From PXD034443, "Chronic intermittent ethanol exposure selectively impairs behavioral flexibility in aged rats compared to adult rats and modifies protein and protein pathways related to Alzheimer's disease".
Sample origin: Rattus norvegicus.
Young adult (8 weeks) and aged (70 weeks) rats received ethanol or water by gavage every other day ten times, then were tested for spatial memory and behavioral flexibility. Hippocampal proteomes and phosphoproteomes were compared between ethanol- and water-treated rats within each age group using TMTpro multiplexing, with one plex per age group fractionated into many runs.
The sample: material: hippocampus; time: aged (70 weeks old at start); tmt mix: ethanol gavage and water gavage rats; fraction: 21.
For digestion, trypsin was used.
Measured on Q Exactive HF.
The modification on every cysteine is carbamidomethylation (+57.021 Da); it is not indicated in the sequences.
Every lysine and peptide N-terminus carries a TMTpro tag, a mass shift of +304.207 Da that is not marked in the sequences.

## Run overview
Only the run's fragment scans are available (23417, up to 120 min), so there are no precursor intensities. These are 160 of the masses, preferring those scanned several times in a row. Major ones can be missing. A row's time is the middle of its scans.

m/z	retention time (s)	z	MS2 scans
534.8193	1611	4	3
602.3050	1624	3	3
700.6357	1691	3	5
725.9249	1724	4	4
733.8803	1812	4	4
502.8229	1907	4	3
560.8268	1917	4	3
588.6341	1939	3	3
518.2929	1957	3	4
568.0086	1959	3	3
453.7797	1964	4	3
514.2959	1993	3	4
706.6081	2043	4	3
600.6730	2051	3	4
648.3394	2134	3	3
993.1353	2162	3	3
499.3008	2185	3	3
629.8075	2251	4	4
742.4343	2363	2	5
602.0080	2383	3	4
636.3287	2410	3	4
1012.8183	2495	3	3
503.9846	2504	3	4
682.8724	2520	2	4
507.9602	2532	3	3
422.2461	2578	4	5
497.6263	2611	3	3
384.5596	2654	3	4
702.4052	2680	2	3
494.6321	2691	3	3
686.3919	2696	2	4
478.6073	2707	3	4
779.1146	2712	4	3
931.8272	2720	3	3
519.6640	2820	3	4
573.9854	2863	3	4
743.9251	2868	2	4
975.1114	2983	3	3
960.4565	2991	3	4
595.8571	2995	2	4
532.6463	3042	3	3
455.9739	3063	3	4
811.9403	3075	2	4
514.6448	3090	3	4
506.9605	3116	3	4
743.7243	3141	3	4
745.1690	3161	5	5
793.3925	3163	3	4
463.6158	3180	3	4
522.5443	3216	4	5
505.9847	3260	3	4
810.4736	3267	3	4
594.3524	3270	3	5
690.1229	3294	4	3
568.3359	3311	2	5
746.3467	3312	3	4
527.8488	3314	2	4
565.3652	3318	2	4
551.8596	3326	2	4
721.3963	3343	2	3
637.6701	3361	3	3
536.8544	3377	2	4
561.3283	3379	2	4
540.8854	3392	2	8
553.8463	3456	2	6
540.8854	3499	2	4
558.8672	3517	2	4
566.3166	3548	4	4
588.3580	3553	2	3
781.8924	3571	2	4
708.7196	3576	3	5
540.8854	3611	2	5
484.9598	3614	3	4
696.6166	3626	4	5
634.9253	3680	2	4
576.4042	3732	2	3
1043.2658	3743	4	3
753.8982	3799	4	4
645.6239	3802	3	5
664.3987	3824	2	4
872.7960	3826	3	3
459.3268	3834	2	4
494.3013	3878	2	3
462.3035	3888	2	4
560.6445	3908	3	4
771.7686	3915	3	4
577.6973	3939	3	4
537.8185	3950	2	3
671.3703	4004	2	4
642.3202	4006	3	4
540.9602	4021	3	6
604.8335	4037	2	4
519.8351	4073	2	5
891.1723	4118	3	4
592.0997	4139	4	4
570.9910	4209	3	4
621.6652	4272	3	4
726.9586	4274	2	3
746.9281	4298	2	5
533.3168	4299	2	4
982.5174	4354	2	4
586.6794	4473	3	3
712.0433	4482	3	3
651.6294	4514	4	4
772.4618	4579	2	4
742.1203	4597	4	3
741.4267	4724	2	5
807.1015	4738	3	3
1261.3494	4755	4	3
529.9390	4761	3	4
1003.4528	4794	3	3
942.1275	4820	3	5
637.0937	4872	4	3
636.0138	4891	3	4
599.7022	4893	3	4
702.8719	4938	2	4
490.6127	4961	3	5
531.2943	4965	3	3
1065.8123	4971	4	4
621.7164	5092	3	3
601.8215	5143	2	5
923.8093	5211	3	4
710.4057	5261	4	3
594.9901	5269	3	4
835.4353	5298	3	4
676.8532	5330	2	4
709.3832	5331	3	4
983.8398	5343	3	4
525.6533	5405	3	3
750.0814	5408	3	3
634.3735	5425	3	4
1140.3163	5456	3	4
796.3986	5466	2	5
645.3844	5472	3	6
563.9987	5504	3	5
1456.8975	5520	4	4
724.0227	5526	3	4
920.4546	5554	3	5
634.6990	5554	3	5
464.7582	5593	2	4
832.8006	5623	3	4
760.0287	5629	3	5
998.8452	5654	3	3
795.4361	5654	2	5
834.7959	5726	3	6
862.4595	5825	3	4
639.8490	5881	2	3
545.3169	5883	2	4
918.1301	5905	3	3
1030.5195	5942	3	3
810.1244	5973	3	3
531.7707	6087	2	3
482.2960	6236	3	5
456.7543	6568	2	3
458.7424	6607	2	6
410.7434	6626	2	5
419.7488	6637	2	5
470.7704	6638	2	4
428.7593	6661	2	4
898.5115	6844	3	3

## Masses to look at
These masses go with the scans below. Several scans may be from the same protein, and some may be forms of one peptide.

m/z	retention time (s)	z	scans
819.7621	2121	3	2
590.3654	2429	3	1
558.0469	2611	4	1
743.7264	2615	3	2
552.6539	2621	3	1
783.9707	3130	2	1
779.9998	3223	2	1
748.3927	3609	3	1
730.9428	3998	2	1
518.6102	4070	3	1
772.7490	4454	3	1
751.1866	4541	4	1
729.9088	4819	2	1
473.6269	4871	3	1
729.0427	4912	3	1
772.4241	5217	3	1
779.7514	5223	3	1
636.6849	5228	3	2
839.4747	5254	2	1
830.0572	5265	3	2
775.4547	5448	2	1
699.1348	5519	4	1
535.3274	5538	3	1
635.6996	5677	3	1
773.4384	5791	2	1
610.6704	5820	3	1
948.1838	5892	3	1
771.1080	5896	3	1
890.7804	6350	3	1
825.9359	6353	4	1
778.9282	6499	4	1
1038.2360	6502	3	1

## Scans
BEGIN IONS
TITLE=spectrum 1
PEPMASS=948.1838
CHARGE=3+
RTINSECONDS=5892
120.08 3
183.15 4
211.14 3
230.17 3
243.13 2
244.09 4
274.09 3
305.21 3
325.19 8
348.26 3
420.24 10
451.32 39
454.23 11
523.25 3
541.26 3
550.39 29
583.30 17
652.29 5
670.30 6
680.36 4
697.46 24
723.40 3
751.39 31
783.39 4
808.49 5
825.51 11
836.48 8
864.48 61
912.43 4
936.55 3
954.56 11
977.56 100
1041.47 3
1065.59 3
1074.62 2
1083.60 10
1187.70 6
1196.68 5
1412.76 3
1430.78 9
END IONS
Peak identities: 451.32 [y1], 550.39 [y2], 697.46 [y3], 825.51 [y4], 954.56 [y5], 1083.60 [y6], 1196.68 [y7], 1412.76 [y9], 420.24 [b1], 583.30 [b2], 680.36 [b3], 751.39 [b4], 864.48 [b5], 977.56 [b6], 1074.62 [b7], 1187.70 [b8], 1430.78 [b10], 808.49 [y4-NH3], 936.55 [y5-H2O], 1065.59 [y6-H2O], 723.40 [a4], 836.48 [a5], 183.15 [int LP-CO], 211.14 [int LP], 243.13 [int EL], 244.09 [int NE], 325.19 [int PLN], 454.23 [int PLNE], 541.26 [int PLNES], 670.30 [int PLNESE], 120.08 [Imm-F], 305.21 [tag ion]
Putative peptide: DYPALLPLNESELEEQFVK [firm]
From: Mitochondrial translation release factor in rescue (Mtrfr, A6J104)

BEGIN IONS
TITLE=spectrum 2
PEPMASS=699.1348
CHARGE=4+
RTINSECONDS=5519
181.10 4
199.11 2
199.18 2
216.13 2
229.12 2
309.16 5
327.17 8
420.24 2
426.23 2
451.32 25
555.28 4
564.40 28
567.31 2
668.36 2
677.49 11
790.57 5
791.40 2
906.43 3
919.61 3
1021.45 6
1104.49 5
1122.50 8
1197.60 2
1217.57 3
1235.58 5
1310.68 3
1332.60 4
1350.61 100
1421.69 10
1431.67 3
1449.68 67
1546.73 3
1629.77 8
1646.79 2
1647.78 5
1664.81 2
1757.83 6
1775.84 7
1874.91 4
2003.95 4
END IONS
Peak identities: 451.32 [y1], 564.40 [y2], 677.49 [y3], 790.57 [y4], 919.61 [y5], 420.24 [b1], 567.31 [b2], 791.40 [b4], 906.43 [b5], 1021.45 [b6], 1122.50 [b7], 1235.58 [b8], 1350.61 [b9], 1449.68 [b10], 1546.73 [b11], 1647.78 [b12], 1775.84 [b13], 1874.91 [b14], 2003.95 [b15], 1104.49 [b7-H2O], 1217.57 [b8-H2O], 1332.60 [b9-H2O], 1431.67 [b10-H2O], 1629.77 [b12-H2O], 1757.83 [b13-H2O], 1421.69 [a10], 181.10 [int PT-H2O], 199.11 [int PT], 229.12 [int LD], 309.16 [int PTQ-H2O], 327.17 [int PTQ], 426.23 [int VPTQ], 555.28 [int PTQVE], 668.36 [int PTQVEL]
Putative peptide: DFSHDDTLDVPTQVELLIK [firm]
From: Serine/threonine-protein kinase mTOR (Mtor, P42346)

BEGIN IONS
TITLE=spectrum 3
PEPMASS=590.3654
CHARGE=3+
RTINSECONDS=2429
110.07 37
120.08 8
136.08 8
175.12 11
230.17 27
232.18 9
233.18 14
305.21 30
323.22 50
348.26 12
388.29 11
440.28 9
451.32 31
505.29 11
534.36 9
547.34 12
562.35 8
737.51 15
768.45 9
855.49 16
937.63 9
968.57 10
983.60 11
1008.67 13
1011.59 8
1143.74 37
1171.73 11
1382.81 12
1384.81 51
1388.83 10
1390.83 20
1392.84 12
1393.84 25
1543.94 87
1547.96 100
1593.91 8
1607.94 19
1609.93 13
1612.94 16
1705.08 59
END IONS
Peak identities: 451.32 [y1], 737.51 [b1], 937.63 [b3], 1008.67 [b4], 1171.73 [b5], 534.36 [y2-CH4SO], 768.45 [y4-CH4SO], 855.49 [y5-CH4SO], 968.57 [y6-CH4SO], 1143.74 [a5], 136.08 [Imm-Y], 305.21 [tag ion]
Putative peptide: KISAYM(+15.99)K [good]
From: Glutathione S-transferase Mu 1 (Gstm1, P04905)

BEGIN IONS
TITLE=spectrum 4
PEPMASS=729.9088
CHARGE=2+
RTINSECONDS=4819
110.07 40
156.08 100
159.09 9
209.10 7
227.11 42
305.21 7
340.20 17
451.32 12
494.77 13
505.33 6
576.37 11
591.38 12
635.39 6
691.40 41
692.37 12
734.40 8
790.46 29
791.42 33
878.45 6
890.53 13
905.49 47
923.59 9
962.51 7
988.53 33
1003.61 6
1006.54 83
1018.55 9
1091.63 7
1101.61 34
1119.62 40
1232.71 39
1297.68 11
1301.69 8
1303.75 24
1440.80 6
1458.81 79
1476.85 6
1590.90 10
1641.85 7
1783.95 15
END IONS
Peak identities: 156.08 [y1], 227.11 [y2], 340.20 [y3], 505.33 [b2], 576.37 [b3], 691.40 [b4], 790.46 [b5], 905.49 [b6], 1006.54 [b7], 1119.62 [b8], 1232.71 [b9], 1303.75 [b10], 209.10 [y2-H2O], 988.53 [b7-H2O], 1101.61 [b8-H2O], 1091.63 [a8], 1458.81 [precursor], 110.07 [Imm-H], 305.21 [tag ion]
Putative peptide: SLADVDTILAH [firm]
From: Laminin subunit beta-2 (Lamb2, P15800)

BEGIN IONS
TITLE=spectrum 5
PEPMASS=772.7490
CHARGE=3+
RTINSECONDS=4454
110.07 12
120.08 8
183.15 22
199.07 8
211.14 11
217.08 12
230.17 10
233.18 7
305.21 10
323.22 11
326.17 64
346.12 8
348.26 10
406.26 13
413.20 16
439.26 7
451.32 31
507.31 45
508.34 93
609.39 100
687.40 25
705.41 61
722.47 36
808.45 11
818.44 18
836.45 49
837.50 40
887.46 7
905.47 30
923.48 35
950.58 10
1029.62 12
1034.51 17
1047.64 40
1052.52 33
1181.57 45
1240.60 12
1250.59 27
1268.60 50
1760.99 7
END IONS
Peak identities: 451.32 [y1], 508.34 [y2], 609.39 [y3], 722.47 [y4], 837.50 [y5], 950.58 [y6], 1047.64 [y7], 406.26 [b1], 507.31 [b2], 705.41 [b4], 836.45 [b5], 923.48 [b6], 1052.52 [b7], 1181.57 [b8], 1268.60 [b9], 1029.62 [y7-H2O], 687.40 [b4-H2O], 818.44 [b5-H2O], 905.47 [b6-H2O], 1034.51 [b7-H2O], 1250.59 [b9-H2O], 808.45 [a5], 1240.60 [a9], 183.15 [int PL-CO], 199.07 [int SE-H2O], 211.14 [int PL], 217.08 [int SE], 326.17 [int PLD], 346.12 [int SEE], 413.20 [int SPLD], 439.26 [int PLDL], 305.21 [tag ion]
Putative peptide: TTPTMSEESPLDLTGK at M+1 [firm]
From: Signal-induced proliferation-associated 1 like 3 (Sipa1l3, F1LYG2)

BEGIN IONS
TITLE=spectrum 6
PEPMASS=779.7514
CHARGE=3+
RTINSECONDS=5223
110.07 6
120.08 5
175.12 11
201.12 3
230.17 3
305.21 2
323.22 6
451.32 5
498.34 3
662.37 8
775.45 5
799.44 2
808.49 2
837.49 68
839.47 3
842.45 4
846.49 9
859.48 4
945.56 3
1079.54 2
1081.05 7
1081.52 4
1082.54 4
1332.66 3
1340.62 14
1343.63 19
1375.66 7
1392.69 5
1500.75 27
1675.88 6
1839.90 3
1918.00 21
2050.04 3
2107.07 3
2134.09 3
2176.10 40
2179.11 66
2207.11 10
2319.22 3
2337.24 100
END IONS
Peak identities: 175.12 [y1], 498.34 [y4], 837.49 [y7], 1392.69 [y12], 1675.88 [y15], 1918.00 [y17], 662.37 [b3], 775.45 [b4], 846.49 [b5], 945.56 [b6], 1500.75 [b11], 1839.90 [b14], 2050.04 [b16], 1375.66 [y12-NH3], 2337.24 [precursor], 305.21 [tag ion]
Putative peptide: DLELAVPGTYDPNQPIIR plus a sodium ion in place of a proton (+21.982 Da), site not determined [good]
From: Serine/threonine-protein kinase mTOR (Mtor, P42346)

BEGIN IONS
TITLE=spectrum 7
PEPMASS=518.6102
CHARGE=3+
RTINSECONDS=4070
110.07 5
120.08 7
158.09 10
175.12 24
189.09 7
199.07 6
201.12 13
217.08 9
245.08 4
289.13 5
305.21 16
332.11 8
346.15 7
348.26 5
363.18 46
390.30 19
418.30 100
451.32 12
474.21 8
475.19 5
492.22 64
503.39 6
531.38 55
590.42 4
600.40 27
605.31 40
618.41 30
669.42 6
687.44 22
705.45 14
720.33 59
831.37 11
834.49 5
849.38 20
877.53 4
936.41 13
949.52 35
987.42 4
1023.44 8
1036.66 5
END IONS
Peak identities: 175.12 [y1], 363.18 [y3], 492.22 [y4], 605.31 [y5], 720.33 [y6], 849.38 [y7], 936.41 [y8], 1023.44 [y9], 418.30 [b1], 531.38 [b2], 618.41 [b3], 705.45 [b4], 834.49 [b5], 949.52 [b6], 158.09 [y1-NH3], 289.13 [y2-NH3], 346.15 [y3-NH3], 474.21 [y4-H2O], 475.19 [y4-NH3], 831.37 [y7-H2O], 600.40 [b3-H2O], 687.44 [b4-H2O], 390.30 [a1], 503.39 [a2], 590.42 [a3], 189.09 [int SE-CO], 199.07 [int SE-H2O], 201.12 [int LS], 217.08 [int SE], 245.08 [int ED], 332.11 [int SED], 305.21 [tag ion]
Putative peptide: LLSSEDIEGMR [firm]
From: Methionine aminopeptidase (Metap1, D3ZE72)

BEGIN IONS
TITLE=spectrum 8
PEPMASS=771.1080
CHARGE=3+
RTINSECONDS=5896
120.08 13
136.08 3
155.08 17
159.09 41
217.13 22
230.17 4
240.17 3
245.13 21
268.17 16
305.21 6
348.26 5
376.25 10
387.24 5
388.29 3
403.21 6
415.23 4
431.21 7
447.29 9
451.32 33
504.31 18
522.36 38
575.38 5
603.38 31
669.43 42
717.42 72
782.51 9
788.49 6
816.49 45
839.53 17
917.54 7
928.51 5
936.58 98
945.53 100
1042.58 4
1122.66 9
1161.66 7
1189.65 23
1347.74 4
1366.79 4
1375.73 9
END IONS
Peak identities: 451.32 [y1], 522.36 [y2], 669.43 [y3], 782.51 [y4], 839.53 [y5], 936.58 [y6], 1122.66 [y7], 1366.79 [y9], 376.25 [b1], 447.29 [b2], 504.31 [b3], 603.38 [b4], 717.42 [b5], 816.49 [b6], 945.53 [b7], 1042.58 [b8], 1189.65 [b9], 1375.73 [b10], 928.51 [b7-NH3], 348.26 [a1], 575.38 [a4], 788.49 [a6], 917.54 [a7], 1161.66 [a9], 1347.74 [a10], 155.08 [int PG], 217.13 [int PF-CO], 245.13 [int PF], 268.17 [int PGL], 415.23 [int PGLF], 431.21 [int PFW], 120.08 [Imm-F], 159.09 [Imm-W], 305.21 [tag ion]
Putative peptide: AAGVNVEPFWPGLFAK [firm]
From: Large ribosomal subunit protein P1 (Rplp1, P19944)

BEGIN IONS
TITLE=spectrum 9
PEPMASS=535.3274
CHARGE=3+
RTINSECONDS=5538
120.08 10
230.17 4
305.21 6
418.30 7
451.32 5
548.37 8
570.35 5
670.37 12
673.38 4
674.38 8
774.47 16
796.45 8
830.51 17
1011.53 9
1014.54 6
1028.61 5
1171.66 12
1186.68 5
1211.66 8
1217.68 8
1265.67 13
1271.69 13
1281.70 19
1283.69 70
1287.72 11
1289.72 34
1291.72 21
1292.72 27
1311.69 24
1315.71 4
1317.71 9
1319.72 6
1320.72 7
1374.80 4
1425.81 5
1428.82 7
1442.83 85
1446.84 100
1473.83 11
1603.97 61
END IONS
Peak identities: 451.32 [y1], 830.51 [y4], 1186.68 [y7], 418.30 [b1], 774.47 [b4], 1603.97 [precursor], 305.21 [tag ion]
Putative peptide: LQLDLHEK [speculative] or LLENLHEK [speculative]
The evidence is split between these peptides.

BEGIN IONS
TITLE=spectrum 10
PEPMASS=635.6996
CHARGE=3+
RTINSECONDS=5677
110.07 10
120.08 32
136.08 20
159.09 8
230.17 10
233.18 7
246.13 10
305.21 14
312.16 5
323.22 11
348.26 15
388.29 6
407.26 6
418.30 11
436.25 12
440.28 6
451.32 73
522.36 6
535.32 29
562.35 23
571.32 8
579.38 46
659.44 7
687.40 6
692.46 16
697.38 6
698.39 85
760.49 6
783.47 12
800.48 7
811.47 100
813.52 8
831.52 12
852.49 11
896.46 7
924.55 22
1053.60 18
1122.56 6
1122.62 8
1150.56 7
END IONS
Peak identities: 451.32 [y1], 579.38 [y2], 692.46 [y3], 852.49 [y4], 436.25 [b1], 535.32 [b2], 698.39 [b3], 811.47 [b4], 924.55 [b5], 1053.60 [b6], 562.35 [y2-NH3], 783.47 [a4], 136.08 [Imm-Y], 305.21 [tag ion]
Putative peptide: MVYLLECLQK [firm]
From: Probable ATP-dependent RNA helicase DDX41 (Ddx41, A6KAR2)

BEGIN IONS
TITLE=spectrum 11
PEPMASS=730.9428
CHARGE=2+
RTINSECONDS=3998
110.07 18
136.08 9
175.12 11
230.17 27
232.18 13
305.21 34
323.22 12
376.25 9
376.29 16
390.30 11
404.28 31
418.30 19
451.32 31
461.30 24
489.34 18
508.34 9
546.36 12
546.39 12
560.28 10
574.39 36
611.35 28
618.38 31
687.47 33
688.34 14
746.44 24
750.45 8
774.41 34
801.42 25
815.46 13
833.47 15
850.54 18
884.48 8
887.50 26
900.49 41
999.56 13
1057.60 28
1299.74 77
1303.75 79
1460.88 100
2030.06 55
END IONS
Peak identities: 451.32 [y1], 611.35 [y2], 774.41 [y3], 887.50 [y4], 1057.60 [y6], 404.28 [b1], 461.30 [b2], 574.39 [b3], 687.47 [b4], 850.54 [b5], 376.29 [a1], 546.39 [a3], 1460.88 [precursor], 136.08 [Imm-Y], 305.21 [tag ion]
Putative peptide: VGILYCK [firm]
From: Signal-induced proliferation-associated 1 like 3 (Sipa1l3, F1LYG2)

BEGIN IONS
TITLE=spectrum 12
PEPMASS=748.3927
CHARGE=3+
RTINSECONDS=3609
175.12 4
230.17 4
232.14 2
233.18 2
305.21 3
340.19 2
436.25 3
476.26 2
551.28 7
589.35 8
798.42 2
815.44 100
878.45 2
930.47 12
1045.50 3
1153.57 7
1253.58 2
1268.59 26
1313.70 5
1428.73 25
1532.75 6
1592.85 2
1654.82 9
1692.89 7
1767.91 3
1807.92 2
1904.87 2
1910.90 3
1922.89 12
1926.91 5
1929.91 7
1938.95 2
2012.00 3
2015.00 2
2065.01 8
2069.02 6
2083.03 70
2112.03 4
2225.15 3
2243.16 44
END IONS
Peak identities: 175.12 [y1], 232.14 [y2], 476.26 [y4], 589.35 [y5], 815.44 [y7], 930.47 [y8], 1045.50 [y9], 1692.89 [y12], 1807.92 [y13], 436.25 [b1], 551.28 [b2], 1313.70 [b6], 1428.73 [b7], 1654.82 [b9], 1767.91 [b10], 798.42 [y7-NH3], 2243.16 [precursor], 340.19 [int PEL], 305.21 [tag ion]
Putative peptide: MDTNKDDPELMLGR [firm]
From: Serine/threonine-protein kinase mTOR (Mtor, P42346)

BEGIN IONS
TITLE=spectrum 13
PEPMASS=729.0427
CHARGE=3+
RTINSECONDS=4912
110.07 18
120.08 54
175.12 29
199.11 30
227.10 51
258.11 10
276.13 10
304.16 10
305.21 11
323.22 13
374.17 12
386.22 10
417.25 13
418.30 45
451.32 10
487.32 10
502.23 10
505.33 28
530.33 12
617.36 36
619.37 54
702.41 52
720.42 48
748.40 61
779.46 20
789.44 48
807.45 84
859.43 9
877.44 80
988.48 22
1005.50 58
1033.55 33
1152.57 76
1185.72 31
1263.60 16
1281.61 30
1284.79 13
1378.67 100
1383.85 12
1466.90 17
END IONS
Peak identities: 175.12 [y1], 304.16 [y2], 417.25 [y3], 530.33 [y4], 617.36 [y5], 748.40 [y6], 877.44 [y7], 1005.50 [y8], 1152.57 [y9], 1281.61 [y10], 1378.67 [y11], 418.30 [b1], 505.33 [b2], 619.37 [b3], 720.42 [b4], 807.45 [b5], 1033.55 [b7], 859.43 [y7-H2O], 988.48 [y8-NH3], 1263.60 [y10-H2O], 487.32 [b2-H2O], 702.41 [b4-H2O], 789.44 [b5-H2O], 779.46 [a5], 199.11 [int PE-CO], 227.10 [int PE], 258.11 [int QE], 276.13 [int FQ], 374.17 [int PEF], 502.23 [int PEFQ], 120.08 [Imm-F], 305.21 [tag ion]
Putative peptide: LSNTSPEFQEMSLLER [firm]
From: Phosphatidylinositol-3-phosphatase SAC1 (Sacm1l, Q9ES21)

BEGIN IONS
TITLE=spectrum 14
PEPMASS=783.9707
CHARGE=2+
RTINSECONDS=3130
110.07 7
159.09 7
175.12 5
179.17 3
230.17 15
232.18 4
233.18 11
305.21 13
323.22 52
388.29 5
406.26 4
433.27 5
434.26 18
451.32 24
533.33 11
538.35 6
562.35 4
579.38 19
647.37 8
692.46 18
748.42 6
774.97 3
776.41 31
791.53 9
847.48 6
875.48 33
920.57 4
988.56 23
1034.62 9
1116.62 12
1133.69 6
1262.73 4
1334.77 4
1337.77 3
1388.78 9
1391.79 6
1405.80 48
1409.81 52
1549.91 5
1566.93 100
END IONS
Peak identities: 451.32 [y1], 579.38 [y2], 692.46 [y3], 791.53 [y4], 920.57 [y5], 1034.62 [y6], 1133.69 [y7], 434.26 [b1], 533.33 [b2], 647.37 [b3], 776.41 [b4], 875.48 [b5], 988.56 [b6], 1116.62 [b7], 562.35 [y2-NH3], 406.26 [a1], 748.42 [a4], 847.48 [a5], 774.97 [precursor-H2O²⁺], 1566.93 [precursor], 305.21 [tag ion]
Putative peptide: EVNEVIQK [firm]
From: Bridge-like lipid transfer protein family member 1 (Bltp1, F1LVK0)

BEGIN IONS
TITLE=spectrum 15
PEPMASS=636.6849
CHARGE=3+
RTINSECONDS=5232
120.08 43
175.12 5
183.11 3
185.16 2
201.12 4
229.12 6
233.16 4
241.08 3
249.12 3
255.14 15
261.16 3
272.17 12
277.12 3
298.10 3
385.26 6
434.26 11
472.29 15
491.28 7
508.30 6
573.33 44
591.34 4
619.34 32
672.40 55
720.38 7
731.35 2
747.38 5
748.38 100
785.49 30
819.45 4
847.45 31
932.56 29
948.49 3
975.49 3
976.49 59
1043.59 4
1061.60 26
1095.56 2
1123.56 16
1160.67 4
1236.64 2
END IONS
Peak identities: 175.12 [y1], 272.17 [y2], 385.26 [y3], 472.29 [y4], 573.33 [y5], 672.40 [y6], 785.49 [y7], 932.56 [y8], 1061.60 [y9], 1160.67 [y10], 434.26 [b1], 491.28 [b2], 619.34 [b3], 748.38 [b4], 847.45 [b5], 976.49 [b6], 1123.56 [b7], 1236.64 [b8], 255.14 [y2-NH3], 1043.59 [y9-H2O], 731.35 [b4-NH3], 591.34 [a3], 720.38 [a4], 819.45 [a5], 948.49 [a6], 1095.56 [a7], 183.11 [int VT-H2O], 201.12 [int VT], 229.12 [int EV], 233.16 [int FL-CO], 249.12 [int EF-CO], 261.16 [int FL], 277.12 [int EF], 120.08 [Imm-F]
Putative peptide: EGQEVEFLVTSLPR [firm]
From: Laminin subunit beta-2 (Lamb2, P15800)

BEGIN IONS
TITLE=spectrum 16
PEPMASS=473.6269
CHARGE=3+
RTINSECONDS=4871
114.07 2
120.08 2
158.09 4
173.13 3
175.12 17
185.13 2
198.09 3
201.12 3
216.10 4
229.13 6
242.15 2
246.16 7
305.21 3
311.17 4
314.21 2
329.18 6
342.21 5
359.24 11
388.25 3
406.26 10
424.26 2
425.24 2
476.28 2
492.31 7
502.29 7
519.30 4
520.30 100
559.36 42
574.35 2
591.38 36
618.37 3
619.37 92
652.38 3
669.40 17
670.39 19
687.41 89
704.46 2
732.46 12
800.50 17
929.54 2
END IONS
Peak identities: 175.12 [y1], 246.16 [y2], 359.24 [y3], 559.36 [y5], 687.41 [y6], 800.50 [y7], 406.26 [b1], 520.30 [b2], 619.37 [b3], 732.46 [b4], 158.09 [y1-NH3], 229.13 [y2-NH3], 342.21 [y3-NH3], 669.40 [y6-H2O], 670.39 [y6-NH3], 502.29 [b2-H2O], 929.54 [b6-H2O], 492.31 [a2], 591.38 [a3], 704.46 [a4], 173.13 [int SL-CO], 185.13 [int LA], 198.09 [int QS-H2O], 201.12 [int SL], 216.10 [int QS], 242.15 [int IQ], 311.17 [int IQS-H2O], 314.21 [int SLL], 329.18 [int IQS], 305.21 [tag ion]
Putative peptide: TNVIQSLLAR [firm]
From: Phosphatidylinositol-3-phosphatase SAC1 (Sacm1l, Q9ES21)

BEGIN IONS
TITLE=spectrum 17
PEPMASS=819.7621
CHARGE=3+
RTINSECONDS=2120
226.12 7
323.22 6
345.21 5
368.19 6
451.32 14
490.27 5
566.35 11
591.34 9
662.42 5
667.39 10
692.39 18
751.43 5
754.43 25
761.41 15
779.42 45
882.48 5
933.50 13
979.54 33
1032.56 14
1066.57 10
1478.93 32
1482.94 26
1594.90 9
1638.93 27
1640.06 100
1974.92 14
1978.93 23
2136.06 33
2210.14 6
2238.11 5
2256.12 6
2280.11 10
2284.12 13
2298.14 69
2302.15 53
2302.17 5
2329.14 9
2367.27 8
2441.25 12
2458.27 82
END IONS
Peak identities: 451.32 [y1], 566.35 [y2], 667.39 [y3], 754.43 [y4], 882.48 [y5], 979.54 [y6], 490.27 [y6²⁺], 1066.57 [y7], 591.34 [b3], 692.39 [b4], 779.42 [b5], 933.50 [b7], 1032.56 [b8], 761.41 [b5-H2O], 751.43 [a5], 368.19 [int PGVN]
Putative peptide: TNATSPGVNSSASPQSTDK [firm]
From: SLIT-ROBO Rho GTPase-activating protein 2 (Srgap2, D4A208)

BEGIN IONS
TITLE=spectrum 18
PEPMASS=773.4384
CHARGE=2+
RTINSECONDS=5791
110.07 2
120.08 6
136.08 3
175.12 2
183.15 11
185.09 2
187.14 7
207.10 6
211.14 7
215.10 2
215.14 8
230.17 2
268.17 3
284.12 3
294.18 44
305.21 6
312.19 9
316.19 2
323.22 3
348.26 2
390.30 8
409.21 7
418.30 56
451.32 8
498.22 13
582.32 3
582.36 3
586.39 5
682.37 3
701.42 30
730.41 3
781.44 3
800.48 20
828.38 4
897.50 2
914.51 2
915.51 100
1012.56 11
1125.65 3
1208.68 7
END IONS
Peak identities: 207.10 [y2], 418.30 [b1], 586.39 [b3], 701.42 [b4], 800.48 [b5], 915.51 [b6], 1012.56 [b7], 1125.65 [b8], 897.50 [b6-H2O], 1208.68 [b9-H2O], 390.30 [a1], 183.15 [int PL-CO], 187.14 [int LT-CO], 211.14 [int PL], 215.10 [int DV], 215.14 [int LT], 284.12 [int PAD], 294.18 [int PLT-H2O], 312.19 [int PLT], 316.19 [int TIT], 498.22 [int PADVD], 305.21 [tag ion]
Putative peptide: IPADVDPLTITS [firm]
From: Alpha-crystallin B chain (Cryab, P23928)

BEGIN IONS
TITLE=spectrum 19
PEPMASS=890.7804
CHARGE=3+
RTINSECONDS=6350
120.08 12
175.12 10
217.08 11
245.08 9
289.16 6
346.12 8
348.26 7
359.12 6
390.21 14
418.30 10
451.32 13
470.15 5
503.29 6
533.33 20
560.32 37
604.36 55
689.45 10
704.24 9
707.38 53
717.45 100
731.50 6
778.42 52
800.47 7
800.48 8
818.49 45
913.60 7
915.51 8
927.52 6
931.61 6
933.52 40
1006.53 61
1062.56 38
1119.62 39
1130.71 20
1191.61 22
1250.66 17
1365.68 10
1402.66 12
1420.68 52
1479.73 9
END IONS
Peak identities: 175.12 [y1], 289.16 [y2], 390.21 [y3], 503.29 [y4], 560.32 [y5], 707.38 [y6], 778.42 [y7], 1006.53 [y9], 1119.62 [y10], 1250.66 [y11], 1365.68 [y12], 1479.73 [y13], 418.30 [b1], 533.33 [b2], 604.36 [b3], 717.45 [b4], 818.49 [b5], 933.52 [b6], 1062.56 [b7], 1191.61 [b8], 1420.68 [b10], 800.48 [b5-H2O], 915.51 [b6-H2O], 1402.66 [b10-H2O], 689.45 [a4], 217.08 [int TD], 245.08 [int DE], 346.12 [int TDE], 359.12 [int END], 120.08 [Imm-F]
Putative peptide: LDAITDEENDMLDLAFGLTNR [firm]
From: Adrenodoxin, mitochondrial (Fdx1, P24483)

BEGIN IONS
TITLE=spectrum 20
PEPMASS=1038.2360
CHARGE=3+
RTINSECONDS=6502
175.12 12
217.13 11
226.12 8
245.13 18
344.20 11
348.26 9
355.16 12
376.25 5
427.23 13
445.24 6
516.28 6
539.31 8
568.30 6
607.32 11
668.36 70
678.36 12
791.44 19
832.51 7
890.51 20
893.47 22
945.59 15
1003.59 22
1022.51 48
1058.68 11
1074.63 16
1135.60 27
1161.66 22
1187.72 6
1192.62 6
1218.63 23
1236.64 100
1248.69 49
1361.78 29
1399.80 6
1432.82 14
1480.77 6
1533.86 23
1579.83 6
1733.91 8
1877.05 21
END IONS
Peak identities: 175.12 [y1], 607.32 [y5], 678.36 [y6], 791.44 [y7], 890.51 [y8], 1003.59 [y9], 1074.63 [y10], 1161.66 [y11], 1248.69 [y12], 1361.78 [y13], 1432.82 [y14], 1533.86 [y15], 1877.05 [y18], 376.25 [b1], 539.31 [b2], 668.36 [b3], 893.47 [b5], 1022.51 [b6], 1135.60 [b7], 1236.64 [b8], 1480.77 [b10], 1579.83 [b11], 1218.63 [b8-H2O], 1733.91 [b13-H2O], 348.26 [a1], 217.13 [int PF-CO], 226.12 [int PQ], 245.13 [int PF], 344.20 [int PFV], 355.16 [int EPQ], 445.24 [int TPFV], 516.28 [int PFVTA]
Putative peptide: AYEPQELTPFVTAISSALVIAAVFDR [firm]
From: Tubulin-specific chaperone D (rCG_35584, A6HLP7)

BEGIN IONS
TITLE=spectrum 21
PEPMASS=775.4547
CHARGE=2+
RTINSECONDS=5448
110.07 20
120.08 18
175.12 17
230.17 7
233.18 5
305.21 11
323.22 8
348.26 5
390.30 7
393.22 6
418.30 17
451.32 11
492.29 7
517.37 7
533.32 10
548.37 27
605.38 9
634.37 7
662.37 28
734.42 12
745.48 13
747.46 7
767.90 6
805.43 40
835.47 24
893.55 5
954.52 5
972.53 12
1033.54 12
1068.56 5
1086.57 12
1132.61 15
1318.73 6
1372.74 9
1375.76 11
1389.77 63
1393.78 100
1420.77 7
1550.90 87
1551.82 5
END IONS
Peak identities: 175.12 [y1], 805.43 [y8], 1033.54 [y10], 1132.61 [y11], 418.30 [b1], 517.37 [b2], 745.48 [b4], 390.30 [a1], 120.08 [Imm-F], 305.21 [tag ion]
Putative peptide: LVLDFINAGGAR [good]
From: Kelch-like protein 42 (Klhl42, D4A9Z3)

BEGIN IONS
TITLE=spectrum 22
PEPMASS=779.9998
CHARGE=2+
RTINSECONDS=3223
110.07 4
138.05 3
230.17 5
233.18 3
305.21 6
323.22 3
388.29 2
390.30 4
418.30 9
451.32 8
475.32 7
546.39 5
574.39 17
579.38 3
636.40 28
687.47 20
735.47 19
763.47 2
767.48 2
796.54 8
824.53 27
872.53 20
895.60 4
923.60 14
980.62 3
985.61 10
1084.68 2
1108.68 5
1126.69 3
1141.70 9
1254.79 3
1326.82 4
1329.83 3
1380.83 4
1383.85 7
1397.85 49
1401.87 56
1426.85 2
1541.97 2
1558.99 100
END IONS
Peak identities: 451.32 [y1], 579.38 [y2], 636.40 [y3], 735.47 [y4], 872.53 [y5], 985.61 [y6], 1084.68 [y7], 1141.70 [y8], 418.30 [b1], 475.32 [b2], 574.39 [b3], 687.47 [b4], 824.53 [b5], 923.60 [b6], 980.62 [b7], 1108.68 [b8], 390.30 [a1], 546.39 [a3], 796.54 [a5], 895.60 [a6], 1558.99 [precursor], 110.07 [Imm-H], 305.21 [tag ion]
Putative peptide: LGVLHVGQK [firm]
From: Phosphatidylinositol-3-phosphatase SAC1 (Sacm1l, Q9ES21)

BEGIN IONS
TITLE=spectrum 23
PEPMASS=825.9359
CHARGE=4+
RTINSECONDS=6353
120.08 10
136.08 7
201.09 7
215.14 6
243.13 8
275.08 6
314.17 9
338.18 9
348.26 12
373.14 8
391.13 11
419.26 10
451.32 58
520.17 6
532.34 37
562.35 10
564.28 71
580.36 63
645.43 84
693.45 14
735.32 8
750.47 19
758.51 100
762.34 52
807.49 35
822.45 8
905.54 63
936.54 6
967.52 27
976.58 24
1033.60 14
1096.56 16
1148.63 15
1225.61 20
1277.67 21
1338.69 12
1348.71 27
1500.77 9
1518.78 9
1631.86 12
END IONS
Peak identities: 451.32 [y1], 580.36 [y2], 693.45 [y3], 750.47 [y4], 807.49 [y5], 967.52 [y6], 1096.56 [y7], 1225.61 [y8], 1338.69 [y9], 419.26 [b1], 532.34 [b2], 645.43 [b3], 758.51 [b4], 905.54 [b5], 976.58 [b6], 1033.60 [b7], 1148.63 [b8], 1277.67 [b9], 1348.71 [b10], 562.35 [y2-H2O], 1518.78 [b12-H2O], 1631.86 [b13-H2O], 201.09 [int EA], 215.14 [int TI], 243.13 [int EI], 275.08 [int CGG], 314.17 [int IAE], 373.14 [int AGDE], 391.13 [int M(+15.99)AGD]
Putative peptide: NILIM(+15.99)AGDEASTIAEIIEECGGLEK [firm]
From: Importin subunit alpha (Kpna3, Q56R18)

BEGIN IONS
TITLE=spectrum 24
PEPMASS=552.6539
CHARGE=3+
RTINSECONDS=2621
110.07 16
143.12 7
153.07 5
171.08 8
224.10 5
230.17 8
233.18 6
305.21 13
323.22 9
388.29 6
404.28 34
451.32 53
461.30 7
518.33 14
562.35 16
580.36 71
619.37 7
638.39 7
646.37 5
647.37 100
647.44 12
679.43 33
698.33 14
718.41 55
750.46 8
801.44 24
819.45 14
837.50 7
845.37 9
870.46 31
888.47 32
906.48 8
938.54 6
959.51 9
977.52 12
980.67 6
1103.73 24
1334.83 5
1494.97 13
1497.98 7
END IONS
Peak identities: 451.32 [y1], 580.36 [y2], 679.43 [y3], 750.46 [y4], 837.50 [y5], 404.28 [b1], 461.30 [b2], 518.33 [b3], 647.37 [b4], 718.41 [b5], 819.45 [b6], 906.48 [b7], 977.52 [b8], 562.35 [y2-H2O], 801.44 [b6-H2O], 888.47 [b7-H2O], 959.51 [b8-H2O], 619.37 [a4], 305.21 [tag ion]
Putative peptide: VGGEATSAVEK [firm]
From: CDKN2AIP N-terminal-like protein (Cdkn2aipnl, Q5RK03)

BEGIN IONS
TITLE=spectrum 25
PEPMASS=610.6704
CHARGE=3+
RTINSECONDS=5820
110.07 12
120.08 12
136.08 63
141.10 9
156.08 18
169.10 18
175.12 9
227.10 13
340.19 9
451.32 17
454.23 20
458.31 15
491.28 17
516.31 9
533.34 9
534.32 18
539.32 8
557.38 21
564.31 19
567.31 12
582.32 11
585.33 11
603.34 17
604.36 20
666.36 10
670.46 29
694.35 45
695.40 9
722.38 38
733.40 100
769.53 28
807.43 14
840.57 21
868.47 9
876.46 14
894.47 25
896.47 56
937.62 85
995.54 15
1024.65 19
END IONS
Peak identities: 156.08 [y1], 722.38 [y6], 491.28 [b2], 604.36 [b3], 733.40 [b4], 896.47 [b5], 995.54 [b6], 868.47 [a5], 340.19 [int IPE], 454.23 [int PELN], 567.31 [int PELNI], 110.07 [Imm-H], 136.08 [Imm-Y]
Putative peptide: DALEYVIPELNIH [firm]
From: Signal-induced proliferation-associated 1 like 3 (Sipa1l3, F1LYG2)

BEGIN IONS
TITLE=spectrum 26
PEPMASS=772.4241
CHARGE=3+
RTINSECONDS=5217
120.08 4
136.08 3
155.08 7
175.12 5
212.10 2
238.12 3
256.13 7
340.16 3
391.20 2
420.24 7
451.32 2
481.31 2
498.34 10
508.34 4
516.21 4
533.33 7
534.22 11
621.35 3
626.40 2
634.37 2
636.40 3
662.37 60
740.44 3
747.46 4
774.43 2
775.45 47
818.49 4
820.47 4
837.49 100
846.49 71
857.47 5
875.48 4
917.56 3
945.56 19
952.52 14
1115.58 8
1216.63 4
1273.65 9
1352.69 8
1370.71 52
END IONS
Compared with scan 6, this peptide measures about 21.98 Da lighter. Shared peaks include that scan's b3, b4, b5, b6, y1, y4 and y7. Shifted by that mass: that scan's y12 to 1370.71.
Peak identities: 175.12 [y1], 498.34 [y4], 626.40 [y5], 740.44 [y6], 837.49 [y7], 952.52 [y8], 1115.58 [y9], 1216.63 [y10], 1273.65 [y11], 1370.71 [y12], 420.24 [b1], 533.33 [b2], 662.37 [b3], 775.45 [b4], 846.49 [b5], 945.56 [b6], 481.31 [y4-NH3], 820.47 [y7-NH3], 1352.69 [y12-H2O], 634.37 [a3], 747.46 [a4], 818.49 [a5], 917.56 [a6], 155.08 [int PG], 212.10 [int PN], 238.12 [int PGT-H2O], 256.13 [int PGT], 340.16 [int PNQ], 534.22 [int PGTYD], 136.08 [Imm-Y]
Putative peptide: DLELAVPGTYDPNQPIIR [firm]
From: Serine/threonine-protein kinase mTOR (Mtor, P42346)

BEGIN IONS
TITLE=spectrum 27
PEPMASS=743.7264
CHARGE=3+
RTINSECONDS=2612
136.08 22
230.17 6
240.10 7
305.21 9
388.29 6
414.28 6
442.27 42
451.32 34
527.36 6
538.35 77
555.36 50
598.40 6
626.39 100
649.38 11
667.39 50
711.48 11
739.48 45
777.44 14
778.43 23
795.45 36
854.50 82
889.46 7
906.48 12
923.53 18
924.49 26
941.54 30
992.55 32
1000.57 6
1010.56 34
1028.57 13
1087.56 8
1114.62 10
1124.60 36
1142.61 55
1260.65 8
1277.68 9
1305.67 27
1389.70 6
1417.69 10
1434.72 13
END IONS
Peak identities: 451.32 [y1], 538.35 [y2], 667.39 [y3], 795.45 [y4], 924.49 [y5], 1087.56 [y6], 442.27 [b1], 555.36 [b2], 626.39 [b3], 739.48 [b4], 854.50 [b5], 941.54 [b6], 1028.57 [b7], 1142.61 [b8], 1305.67 [b9], 1434.72 [b10], 649.38 [y3-H2O], 777.44 [y4-H2O], 778.43 [y4-NH3], 906.48 [y5-H2O], 923.53 [b6-H2O], 1010.56 [b7-H2O], 1124.60 [b8-H2O], 1417.69 [b10-NH3], 414.28 [a1], 527.36 [a2], 598.40 [a3], 711.48 [a4], 1000.57 [a7], 1114.62 [a8], 1277.68 [a9], 136.08 [Imm-Y], 305.21 [tag ion]
Putative peptide: HLAIDSSNYEQESK [firm]
From: Metabotropic glutamate receptor 3 (Grm3, P31422)

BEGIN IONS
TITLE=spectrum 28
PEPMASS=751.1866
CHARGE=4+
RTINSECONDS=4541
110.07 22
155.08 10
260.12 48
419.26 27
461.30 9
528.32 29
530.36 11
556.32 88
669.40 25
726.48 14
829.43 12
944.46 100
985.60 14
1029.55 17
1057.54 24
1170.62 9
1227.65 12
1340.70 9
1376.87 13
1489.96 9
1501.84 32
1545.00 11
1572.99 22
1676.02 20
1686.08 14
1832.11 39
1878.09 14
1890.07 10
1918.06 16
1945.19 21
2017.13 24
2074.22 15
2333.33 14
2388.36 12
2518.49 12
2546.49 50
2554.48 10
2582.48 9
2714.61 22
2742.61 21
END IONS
Peak identities: 260.12 [y3], 985.60 [y7], 1676.02 [y13], 1832.11 [y15], 1945.19 [y16], 2333.33 [y19], 419.26 [b1], 556.32 [b2], 669.40 [b3], 829.43 [b4], 944.46 [b5], 1057.54 [b6], 1170.62 [b7], 1227.65 [b8], 1918.06 [b14], 2017.13 [b15], 2546.49 [b17], 2742.61 [b19], 528.32 [a2], 1029.55 [a6], 1890.07 [a14], 2518.49 [a17], 2714.61 [a19], 155.08 [int PG], 530.36 [int PK], 726.48 [int VPKP], 110.07 [Imm-H]
Putative peptide: NHLCDLLGVPRPQLVPKPVPGS [firm]
From: Tubulin-specific chaperone D (rCG_35584, A6HLP7)

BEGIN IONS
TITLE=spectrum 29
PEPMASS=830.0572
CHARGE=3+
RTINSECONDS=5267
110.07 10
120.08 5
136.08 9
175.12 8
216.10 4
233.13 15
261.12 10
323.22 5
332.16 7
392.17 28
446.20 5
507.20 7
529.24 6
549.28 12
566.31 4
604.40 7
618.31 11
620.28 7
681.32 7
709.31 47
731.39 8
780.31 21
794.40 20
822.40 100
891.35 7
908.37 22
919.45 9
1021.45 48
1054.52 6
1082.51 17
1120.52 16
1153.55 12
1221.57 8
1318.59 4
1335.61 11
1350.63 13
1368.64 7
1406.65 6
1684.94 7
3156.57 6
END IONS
Peak identities: 175.12 [y1], 392.17 [y3], 507.20 [y4], 620.28 [y5], 780.31 [y6], 908.37 [y7], 1021.45 [y8], 1120.52 [y9], 1221.57 [y10], 1335.61 [y11], 1406.65 [y12], 549.28 [b2], 709.31 [b3], 822.40 [b4], 919.45 [b5], 1082.51 [b6], 1153.55 [b7], 1368.64 [b9], 891.35 [y7-NH3], 1318.59 [y11-NH3], 1350.63 [b9-H2O], 681.32 [a3], 794.40 [a4], 1054.52 [a6], 216.10 [int NT], 233.13 [int PY-CO], 261.12 [int PY], 332.16 [int PYA], 446.20 [int PYAN], 136.08 [Imm-Y]
Putative peptide: EDCLPYANTVLQCLDGCR [firm]
From: Tubulin-specific chaperone D (rCG_35584, A6HLP7)

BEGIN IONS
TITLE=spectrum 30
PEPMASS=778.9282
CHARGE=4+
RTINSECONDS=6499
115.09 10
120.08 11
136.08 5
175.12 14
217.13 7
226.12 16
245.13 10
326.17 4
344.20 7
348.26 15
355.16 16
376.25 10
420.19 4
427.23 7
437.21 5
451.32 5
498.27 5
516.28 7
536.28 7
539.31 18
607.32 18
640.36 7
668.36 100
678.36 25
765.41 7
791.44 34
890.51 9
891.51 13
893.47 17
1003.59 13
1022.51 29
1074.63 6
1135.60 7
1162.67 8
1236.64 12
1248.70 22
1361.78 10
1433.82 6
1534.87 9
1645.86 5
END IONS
The same neutral mass as scan 20, in a different charge state and at about the same time. Recurring here: that scan's y5, y6, y7, y8, y9, y10, y12 and y13.
Peak identities: 175.12 [y1], 437.21 [y3], 536.28 [y4], 607.32 [y5], 678.36 [y6], 791.44 [y7], 890.51 [y8], 1003.59 [y9], 1074.63 [y10], 1248.70 [y12], 1361.78 [y13], 376.25 [b1], 539.31 [b2], 668.36 [b3], 765.41 [b4], 893.47 [b5], 1022.51 [b6], 1135.60 [b7], 1236.64 [b8], 420.19 [y3-NH3], 348.26 [a1], 640.36 [a3], 217.13 [int PF-CO], 226.12 [int PQ], 245.13 [int PF], 344.20 [int PFV], 355.16 [int EPQ], 516.28 [int PFVTA], 120.08 [Imm-F], 136.08 [Imm-Y]
Putative peptide: AYEPQELTPFVTAISSALVIAAVFDR [firm]
From: Tubulin-specific chaperone D (rCG_35584, A6HLP7)

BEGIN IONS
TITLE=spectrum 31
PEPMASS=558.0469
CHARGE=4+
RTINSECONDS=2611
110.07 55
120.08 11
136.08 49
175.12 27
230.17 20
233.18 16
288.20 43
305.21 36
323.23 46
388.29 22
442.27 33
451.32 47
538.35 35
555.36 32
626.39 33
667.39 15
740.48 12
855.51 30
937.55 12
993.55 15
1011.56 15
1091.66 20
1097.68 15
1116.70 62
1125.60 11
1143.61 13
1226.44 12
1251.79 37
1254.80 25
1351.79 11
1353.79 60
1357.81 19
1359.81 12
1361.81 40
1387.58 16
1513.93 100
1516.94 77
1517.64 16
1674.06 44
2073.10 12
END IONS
Same neutral mass as scan 27, in a different charge state and at about the same time. Shared peaks include that scan's b1, b2, b3, y1, y2 and y3.
Peak identities: 451.32 [y1], 538.35 [y2], 667.39 [y3], 442.27 [b1], 555.36 [b2], 626.39 [b3], 110.07 [Imm-H], 136.08 [Imm-Y], 305.21 [tag ion]
Putative peptide: HLAIDSSNYEQESK [good]
From: Metabotropic glutamate receptor 3 (Grm3, P31422)

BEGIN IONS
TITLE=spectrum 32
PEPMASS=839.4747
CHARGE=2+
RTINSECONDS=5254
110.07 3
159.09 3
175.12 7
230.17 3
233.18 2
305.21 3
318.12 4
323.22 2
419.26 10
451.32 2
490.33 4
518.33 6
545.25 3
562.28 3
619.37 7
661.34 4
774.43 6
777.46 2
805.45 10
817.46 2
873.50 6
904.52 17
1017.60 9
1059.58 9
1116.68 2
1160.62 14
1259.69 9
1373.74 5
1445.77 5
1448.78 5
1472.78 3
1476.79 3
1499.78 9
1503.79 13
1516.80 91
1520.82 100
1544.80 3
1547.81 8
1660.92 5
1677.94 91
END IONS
Peak identities: 175.12 [y1], 562.28 [y4], 661.34 [y5], 774.43 [y6], 873.50 [y7], 1059.58 [y8], 1160.62 [y9], 1259.69 [y10], 419.26 [b1], 518.33 [b2], 619.37 [b3], 805.45 [b4], 904.52 [b5], 1017.60 [b6], 1116.68 [b7], 318.12 [y2-NH3], 545.25 [y4-NH3], 490.33 [a2], 777.46 [a4], 1677.94 [precursor], 159.09 [Imm-W], 305.21 [tag ion]
Putative peptide: NVTWVIVNLCR [firm]
From: Importin subunit alpha (Kpna3, Q56R18)

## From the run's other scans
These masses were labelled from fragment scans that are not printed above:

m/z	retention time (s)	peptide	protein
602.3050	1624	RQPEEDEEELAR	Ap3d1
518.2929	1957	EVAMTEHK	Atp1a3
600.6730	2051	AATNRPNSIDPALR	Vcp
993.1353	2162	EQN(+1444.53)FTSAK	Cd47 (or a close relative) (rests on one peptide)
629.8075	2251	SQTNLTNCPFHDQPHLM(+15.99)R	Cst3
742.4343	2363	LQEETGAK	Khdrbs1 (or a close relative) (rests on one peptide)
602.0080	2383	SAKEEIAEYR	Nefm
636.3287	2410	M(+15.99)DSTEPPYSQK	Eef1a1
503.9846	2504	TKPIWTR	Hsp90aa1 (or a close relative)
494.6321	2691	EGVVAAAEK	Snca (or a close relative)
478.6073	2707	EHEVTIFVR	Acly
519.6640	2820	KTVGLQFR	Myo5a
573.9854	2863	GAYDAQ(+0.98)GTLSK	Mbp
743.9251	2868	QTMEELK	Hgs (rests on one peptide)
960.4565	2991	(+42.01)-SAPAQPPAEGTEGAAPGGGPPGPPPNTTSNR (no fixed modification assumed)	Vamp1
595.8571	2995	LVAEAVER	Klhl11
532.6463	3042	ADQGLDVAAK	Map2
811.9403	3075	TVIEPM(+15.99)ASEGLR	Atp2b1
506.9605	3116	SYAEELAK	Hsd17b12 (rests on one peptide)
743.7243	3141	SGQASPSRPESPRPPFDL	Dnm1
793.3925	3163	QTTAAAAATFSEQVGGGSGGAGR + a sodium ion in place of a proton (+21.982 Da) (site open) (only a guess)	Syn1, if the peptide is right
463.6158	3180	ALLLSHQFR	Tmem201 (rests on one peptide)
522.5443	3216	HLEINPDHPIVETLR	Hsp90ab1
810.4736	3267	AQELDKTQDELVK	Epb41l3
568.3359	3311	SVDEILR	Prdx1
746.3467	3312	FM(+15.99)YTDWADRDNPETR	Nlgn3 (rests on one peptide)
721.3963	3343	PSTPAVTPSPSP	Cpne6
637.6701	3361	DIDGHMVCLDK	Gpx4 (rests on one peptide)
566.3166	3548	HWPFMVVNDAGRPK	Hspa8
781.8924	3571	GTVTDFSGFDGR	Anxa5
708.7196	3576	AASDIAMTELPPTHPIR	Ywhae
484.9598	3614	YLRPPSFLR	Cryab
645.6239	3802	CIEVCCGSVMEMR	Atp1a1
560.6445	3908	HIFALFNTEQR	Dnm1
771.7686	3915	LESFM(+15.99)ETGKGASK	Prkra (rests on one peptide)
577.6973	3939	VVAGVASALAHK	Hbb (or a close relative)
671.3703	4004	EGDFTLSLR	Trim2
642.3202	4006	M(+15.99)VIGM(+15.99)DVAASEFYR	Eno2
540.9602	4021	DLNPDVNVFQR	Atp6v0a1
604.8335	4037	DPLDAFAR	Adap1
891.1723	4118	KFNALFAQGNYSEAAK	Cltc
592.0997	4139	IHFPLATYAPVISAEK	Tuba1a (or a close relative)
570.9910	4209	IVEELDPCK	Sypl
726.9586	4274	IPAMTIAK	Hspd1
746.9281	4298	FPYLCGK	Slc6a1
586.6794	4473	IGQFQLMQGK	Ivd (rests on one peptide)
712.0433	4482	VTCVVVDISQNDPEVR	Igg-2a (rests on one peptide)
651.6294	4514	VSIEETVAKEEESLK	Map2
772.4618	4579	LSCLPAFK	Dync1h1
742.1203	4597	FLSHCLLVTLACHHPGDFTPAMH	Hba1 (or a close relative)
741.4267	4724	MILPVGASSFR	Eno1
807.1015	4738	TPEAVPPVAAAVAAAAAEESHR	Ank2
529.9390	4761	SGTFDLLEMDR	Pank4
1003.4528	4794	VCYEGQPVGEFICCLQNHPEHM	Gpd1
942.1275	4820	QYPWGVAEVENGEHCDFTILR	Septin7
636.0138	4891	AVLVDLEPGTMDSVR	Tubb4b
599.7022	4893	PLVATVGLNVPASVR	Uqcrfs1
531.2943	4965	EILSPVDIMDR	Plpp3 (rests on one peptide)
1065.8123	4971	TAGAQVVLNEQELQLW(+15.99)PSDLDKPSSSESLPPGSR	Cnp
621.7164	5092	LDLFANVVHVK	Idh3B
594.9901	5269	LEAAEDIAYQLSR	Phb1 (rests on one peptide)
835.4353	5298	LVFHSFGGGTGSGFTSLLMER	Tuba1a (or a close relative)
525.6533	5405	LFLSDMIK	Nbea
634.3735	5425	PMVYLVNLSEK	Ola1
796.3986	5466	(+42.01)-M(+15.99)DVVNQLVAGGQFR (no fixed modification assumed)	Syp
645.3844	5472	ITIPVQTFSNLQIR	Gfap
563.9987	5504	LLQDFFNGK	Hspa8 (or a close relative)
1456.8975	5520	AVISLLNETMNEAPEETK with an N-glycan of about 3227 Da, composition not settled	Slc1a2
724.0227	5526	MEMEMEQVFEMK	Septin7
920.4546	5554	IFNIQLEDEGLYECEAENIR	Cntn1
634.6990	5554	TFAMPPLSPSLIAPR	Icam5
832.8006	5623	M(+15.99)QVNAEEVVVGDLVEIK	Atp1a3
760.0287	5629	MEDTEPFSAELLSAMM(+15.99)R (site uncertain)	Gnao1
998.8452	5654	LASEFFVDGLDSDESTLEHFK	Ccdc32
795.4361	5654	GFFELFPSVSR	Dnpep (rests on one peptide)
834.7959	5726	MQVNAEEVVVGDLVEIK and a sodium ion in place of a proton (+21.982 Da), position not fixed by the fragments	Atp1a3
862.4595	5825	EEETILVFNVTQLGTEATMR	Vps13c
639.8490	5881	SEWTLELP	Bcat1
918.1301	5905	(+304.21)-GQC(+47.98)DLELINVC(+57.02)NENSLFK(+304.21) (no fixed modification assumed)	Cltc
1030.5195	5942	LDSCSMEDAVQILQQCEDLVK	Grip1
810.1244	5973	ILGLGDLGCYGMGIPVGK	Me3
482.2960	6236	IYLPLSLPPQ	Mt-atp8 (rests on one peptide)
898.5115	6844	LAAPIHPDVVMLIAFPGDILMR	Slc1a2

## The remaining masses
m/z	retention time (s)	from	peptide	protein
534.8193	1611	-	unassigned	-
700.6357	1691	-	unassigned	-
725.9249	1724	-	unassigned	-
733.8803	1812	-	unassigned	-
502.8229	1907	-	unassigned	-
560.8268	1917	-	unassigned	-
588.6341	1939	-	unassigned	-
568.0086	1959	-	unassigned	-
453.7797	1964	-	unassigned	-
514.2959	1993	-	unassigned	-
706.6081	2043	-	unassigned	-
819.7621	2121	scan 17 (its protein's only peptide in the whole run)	TNATSPGVNSSASPQSTDK	Srgap2 (rests on one peptide)
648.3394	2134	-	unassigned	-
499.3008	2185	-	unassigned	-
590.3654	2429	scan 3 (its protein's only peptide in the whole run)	KISAYM(+15.99)K	Gstm1 (rests on one peptide)
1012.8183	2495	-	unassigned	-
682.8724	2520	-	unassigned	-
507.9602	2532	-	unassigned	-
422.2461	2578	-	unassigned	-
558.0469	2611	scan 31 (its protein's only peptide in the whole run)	HLAIDSSNYEQESK	Grm3 (rests on one peptide)
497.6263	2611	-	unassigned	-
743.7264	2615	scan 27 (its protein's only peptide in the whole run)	HLAIDSSNYEQESK	Grm3 (rests on one peptide)
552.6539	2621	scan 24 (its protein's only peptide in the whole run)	VGGEATSAVEK	Cdkn2aipnl (rests on one peptide)
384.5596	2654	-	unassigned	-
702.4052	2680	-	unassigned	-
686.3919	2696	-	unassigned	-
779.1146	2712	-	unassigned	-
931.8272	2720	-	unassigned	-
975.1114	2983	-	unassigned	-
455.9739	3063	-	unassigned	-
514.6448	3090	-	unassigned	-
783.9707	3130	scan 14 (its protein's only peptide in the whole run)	EVNEVIQK	Bltp1 (rests on one peptide)
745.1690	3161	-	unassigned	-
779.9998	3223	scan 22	LGVLHVGQK	Sacm1l
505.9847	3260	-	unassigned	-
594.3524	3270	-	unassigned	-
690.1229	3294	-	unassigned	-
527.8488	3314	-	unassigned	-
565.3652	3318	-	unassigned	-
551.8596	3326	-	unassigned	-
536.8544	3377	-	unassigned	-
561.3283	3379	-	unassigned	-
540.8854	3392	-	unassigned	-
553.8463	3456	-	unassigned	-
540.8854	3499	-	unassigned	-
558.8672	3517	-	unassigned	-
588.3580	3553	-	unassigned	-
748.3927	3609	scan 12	MDTNKDDPELMLGR	Mtor
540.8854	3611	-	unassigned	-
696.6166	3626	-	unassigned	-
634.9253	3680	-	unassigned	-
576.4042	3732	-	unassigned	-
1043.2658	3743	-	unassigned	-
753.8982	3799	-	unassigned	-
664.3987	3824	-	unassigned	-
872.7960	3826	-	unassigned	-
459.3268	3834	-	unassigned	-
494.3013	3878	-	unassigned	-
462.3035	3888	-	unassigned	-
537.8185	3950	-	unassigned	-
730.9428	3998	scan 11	VGILYCK	Sipa1l3
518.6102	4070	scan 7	LLSSEDIEGMR	Metap1
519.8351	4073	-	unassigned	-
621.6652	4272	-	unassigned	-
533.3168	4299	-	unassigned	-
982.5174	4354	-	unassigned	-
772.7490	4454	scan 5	TTPTMSEESPLDLTGK at M+1	Sipa1l3
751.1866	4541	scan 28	NHLCDLLGVPRPQLVPKPVPGS	Tubulin-specific chaperone D (A6HLP7)
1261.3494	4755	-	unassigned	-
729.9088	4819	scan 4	SLADVDTILAH	Lamb2
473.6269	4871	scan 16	TNVIQSLLAR	Sacm1l
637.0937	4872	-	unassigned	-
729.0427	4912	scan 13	LSNTSPEFQEMSLLER	Sacm1l
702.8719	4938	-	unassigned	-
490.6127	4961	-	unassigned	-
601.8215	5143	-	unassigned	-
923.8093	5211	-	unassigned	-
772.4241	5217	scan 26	DLELAVPGTYDPNQPIIR	Mtor
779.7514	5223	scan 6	DLELAVPGTYDPNQPIIR + a sodium ion in place of a proton (+21.982 Da) (site open)	Mtor
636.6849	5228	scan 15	EGQEVEFLVTSLPR	Lamb2
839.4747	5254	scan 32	NVTWVIVNLCR	Kpna3
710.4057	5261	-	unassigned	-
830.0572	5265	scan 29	EDCLPYANTVLQCLDGCR	Tubulin-specific chaperone D (A6HLP7)
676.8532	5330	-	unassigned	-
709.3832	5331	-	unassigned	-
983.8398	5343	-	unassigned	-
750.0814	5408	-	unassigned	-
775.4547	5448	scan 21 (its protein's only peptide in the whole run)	LVLDFINAGGAR	Klhl42 (rests on one peptide)
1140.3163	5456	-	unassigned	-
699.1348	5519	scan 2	DFSHDDTLDVPTQVELLIK	Mtor
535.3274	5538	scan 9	LQLDLHEK (only a guess)	-
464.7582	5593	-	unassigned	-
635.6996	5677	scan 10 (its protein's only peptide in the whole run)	MVYLLECLQK	Ddx41 (rests on one peptide)
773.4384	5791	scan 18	IPADVDPLTITS	Cryab
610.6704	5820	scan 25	DALEYVIPELNIH	Sipa1l3
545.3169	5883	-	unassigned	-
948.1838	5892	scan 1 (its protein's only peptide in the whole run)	DYPALLPLNESELEEQFVK	Mtrfr (rests on one peptide)
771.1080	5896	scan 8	AAGVNVEPFWPGLFAK	Rplp1
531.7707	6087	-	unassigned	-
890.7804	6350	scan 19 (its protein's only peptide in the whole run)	LDAITDEENDMLDLAFGLTNR	Fdx1 (rests on one peptide)
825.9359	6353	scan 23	NILIM(+15.99)AGDEASTIAEIIEECGGLEK	Kpna3
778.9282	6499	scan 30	AYEPQELTPFVTAISSALVIAAVFDR	Tubulin-specific chaperone D (A6HLP7)
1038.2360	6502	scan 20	AYEPQELTPFVTAISSALVIAAVFDR	Tubulin-specific chaperone D (A6HLP7)
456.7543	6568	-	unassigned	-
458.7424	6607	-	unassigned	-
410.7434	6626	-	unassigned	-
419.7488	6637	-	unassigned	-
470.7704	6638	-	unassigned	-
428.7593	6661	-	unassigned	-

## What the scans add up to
- Scans 2, 6, 12 and 26: 3 peptides of Serine/threonine-protein kinase mTOR (Mtor, P42346). These scans cover residues 1467-1480, 2135-2152 and 2512-2530 of its 2549 residues.
- Scans 4 and 15: 2 peptides of Laminin subunit beta-2 (Lamb2, P15800). These scans cover residues 607-620 and 1568-1578 of its 1801 residues.
- Scans 5, 11 and 25: 3 peptides of Signal-induced proliferation-associated 1 like 3 (Sipa1l3, F1LYG2). These scans cover residues 578-590, 619-625 and 1697-1712 of its 1776 residues.
- Scans 13, 16 and 22: 3 peptides of Phosphatidylinositol-3-phosphatase SAC1 (Sacm1l, Q9ES21). These scans cover residues 146-161, 396-405 and 415-423 of its 587 residues.
- Scans 20, 28, 29 and 30: 3 peptides of Tubulin-specific chaperone D (rCG_35584, A6HLP7). These scans cover residues 267-284, 479-504 and 1151-1172 of its 1172 residues.
- Scans 23 and 32: 2 peptides of Importin subunit alpha (Kpna3, Q56R18). These scans cover residues 219-229 and 437-461 of its 521 residues.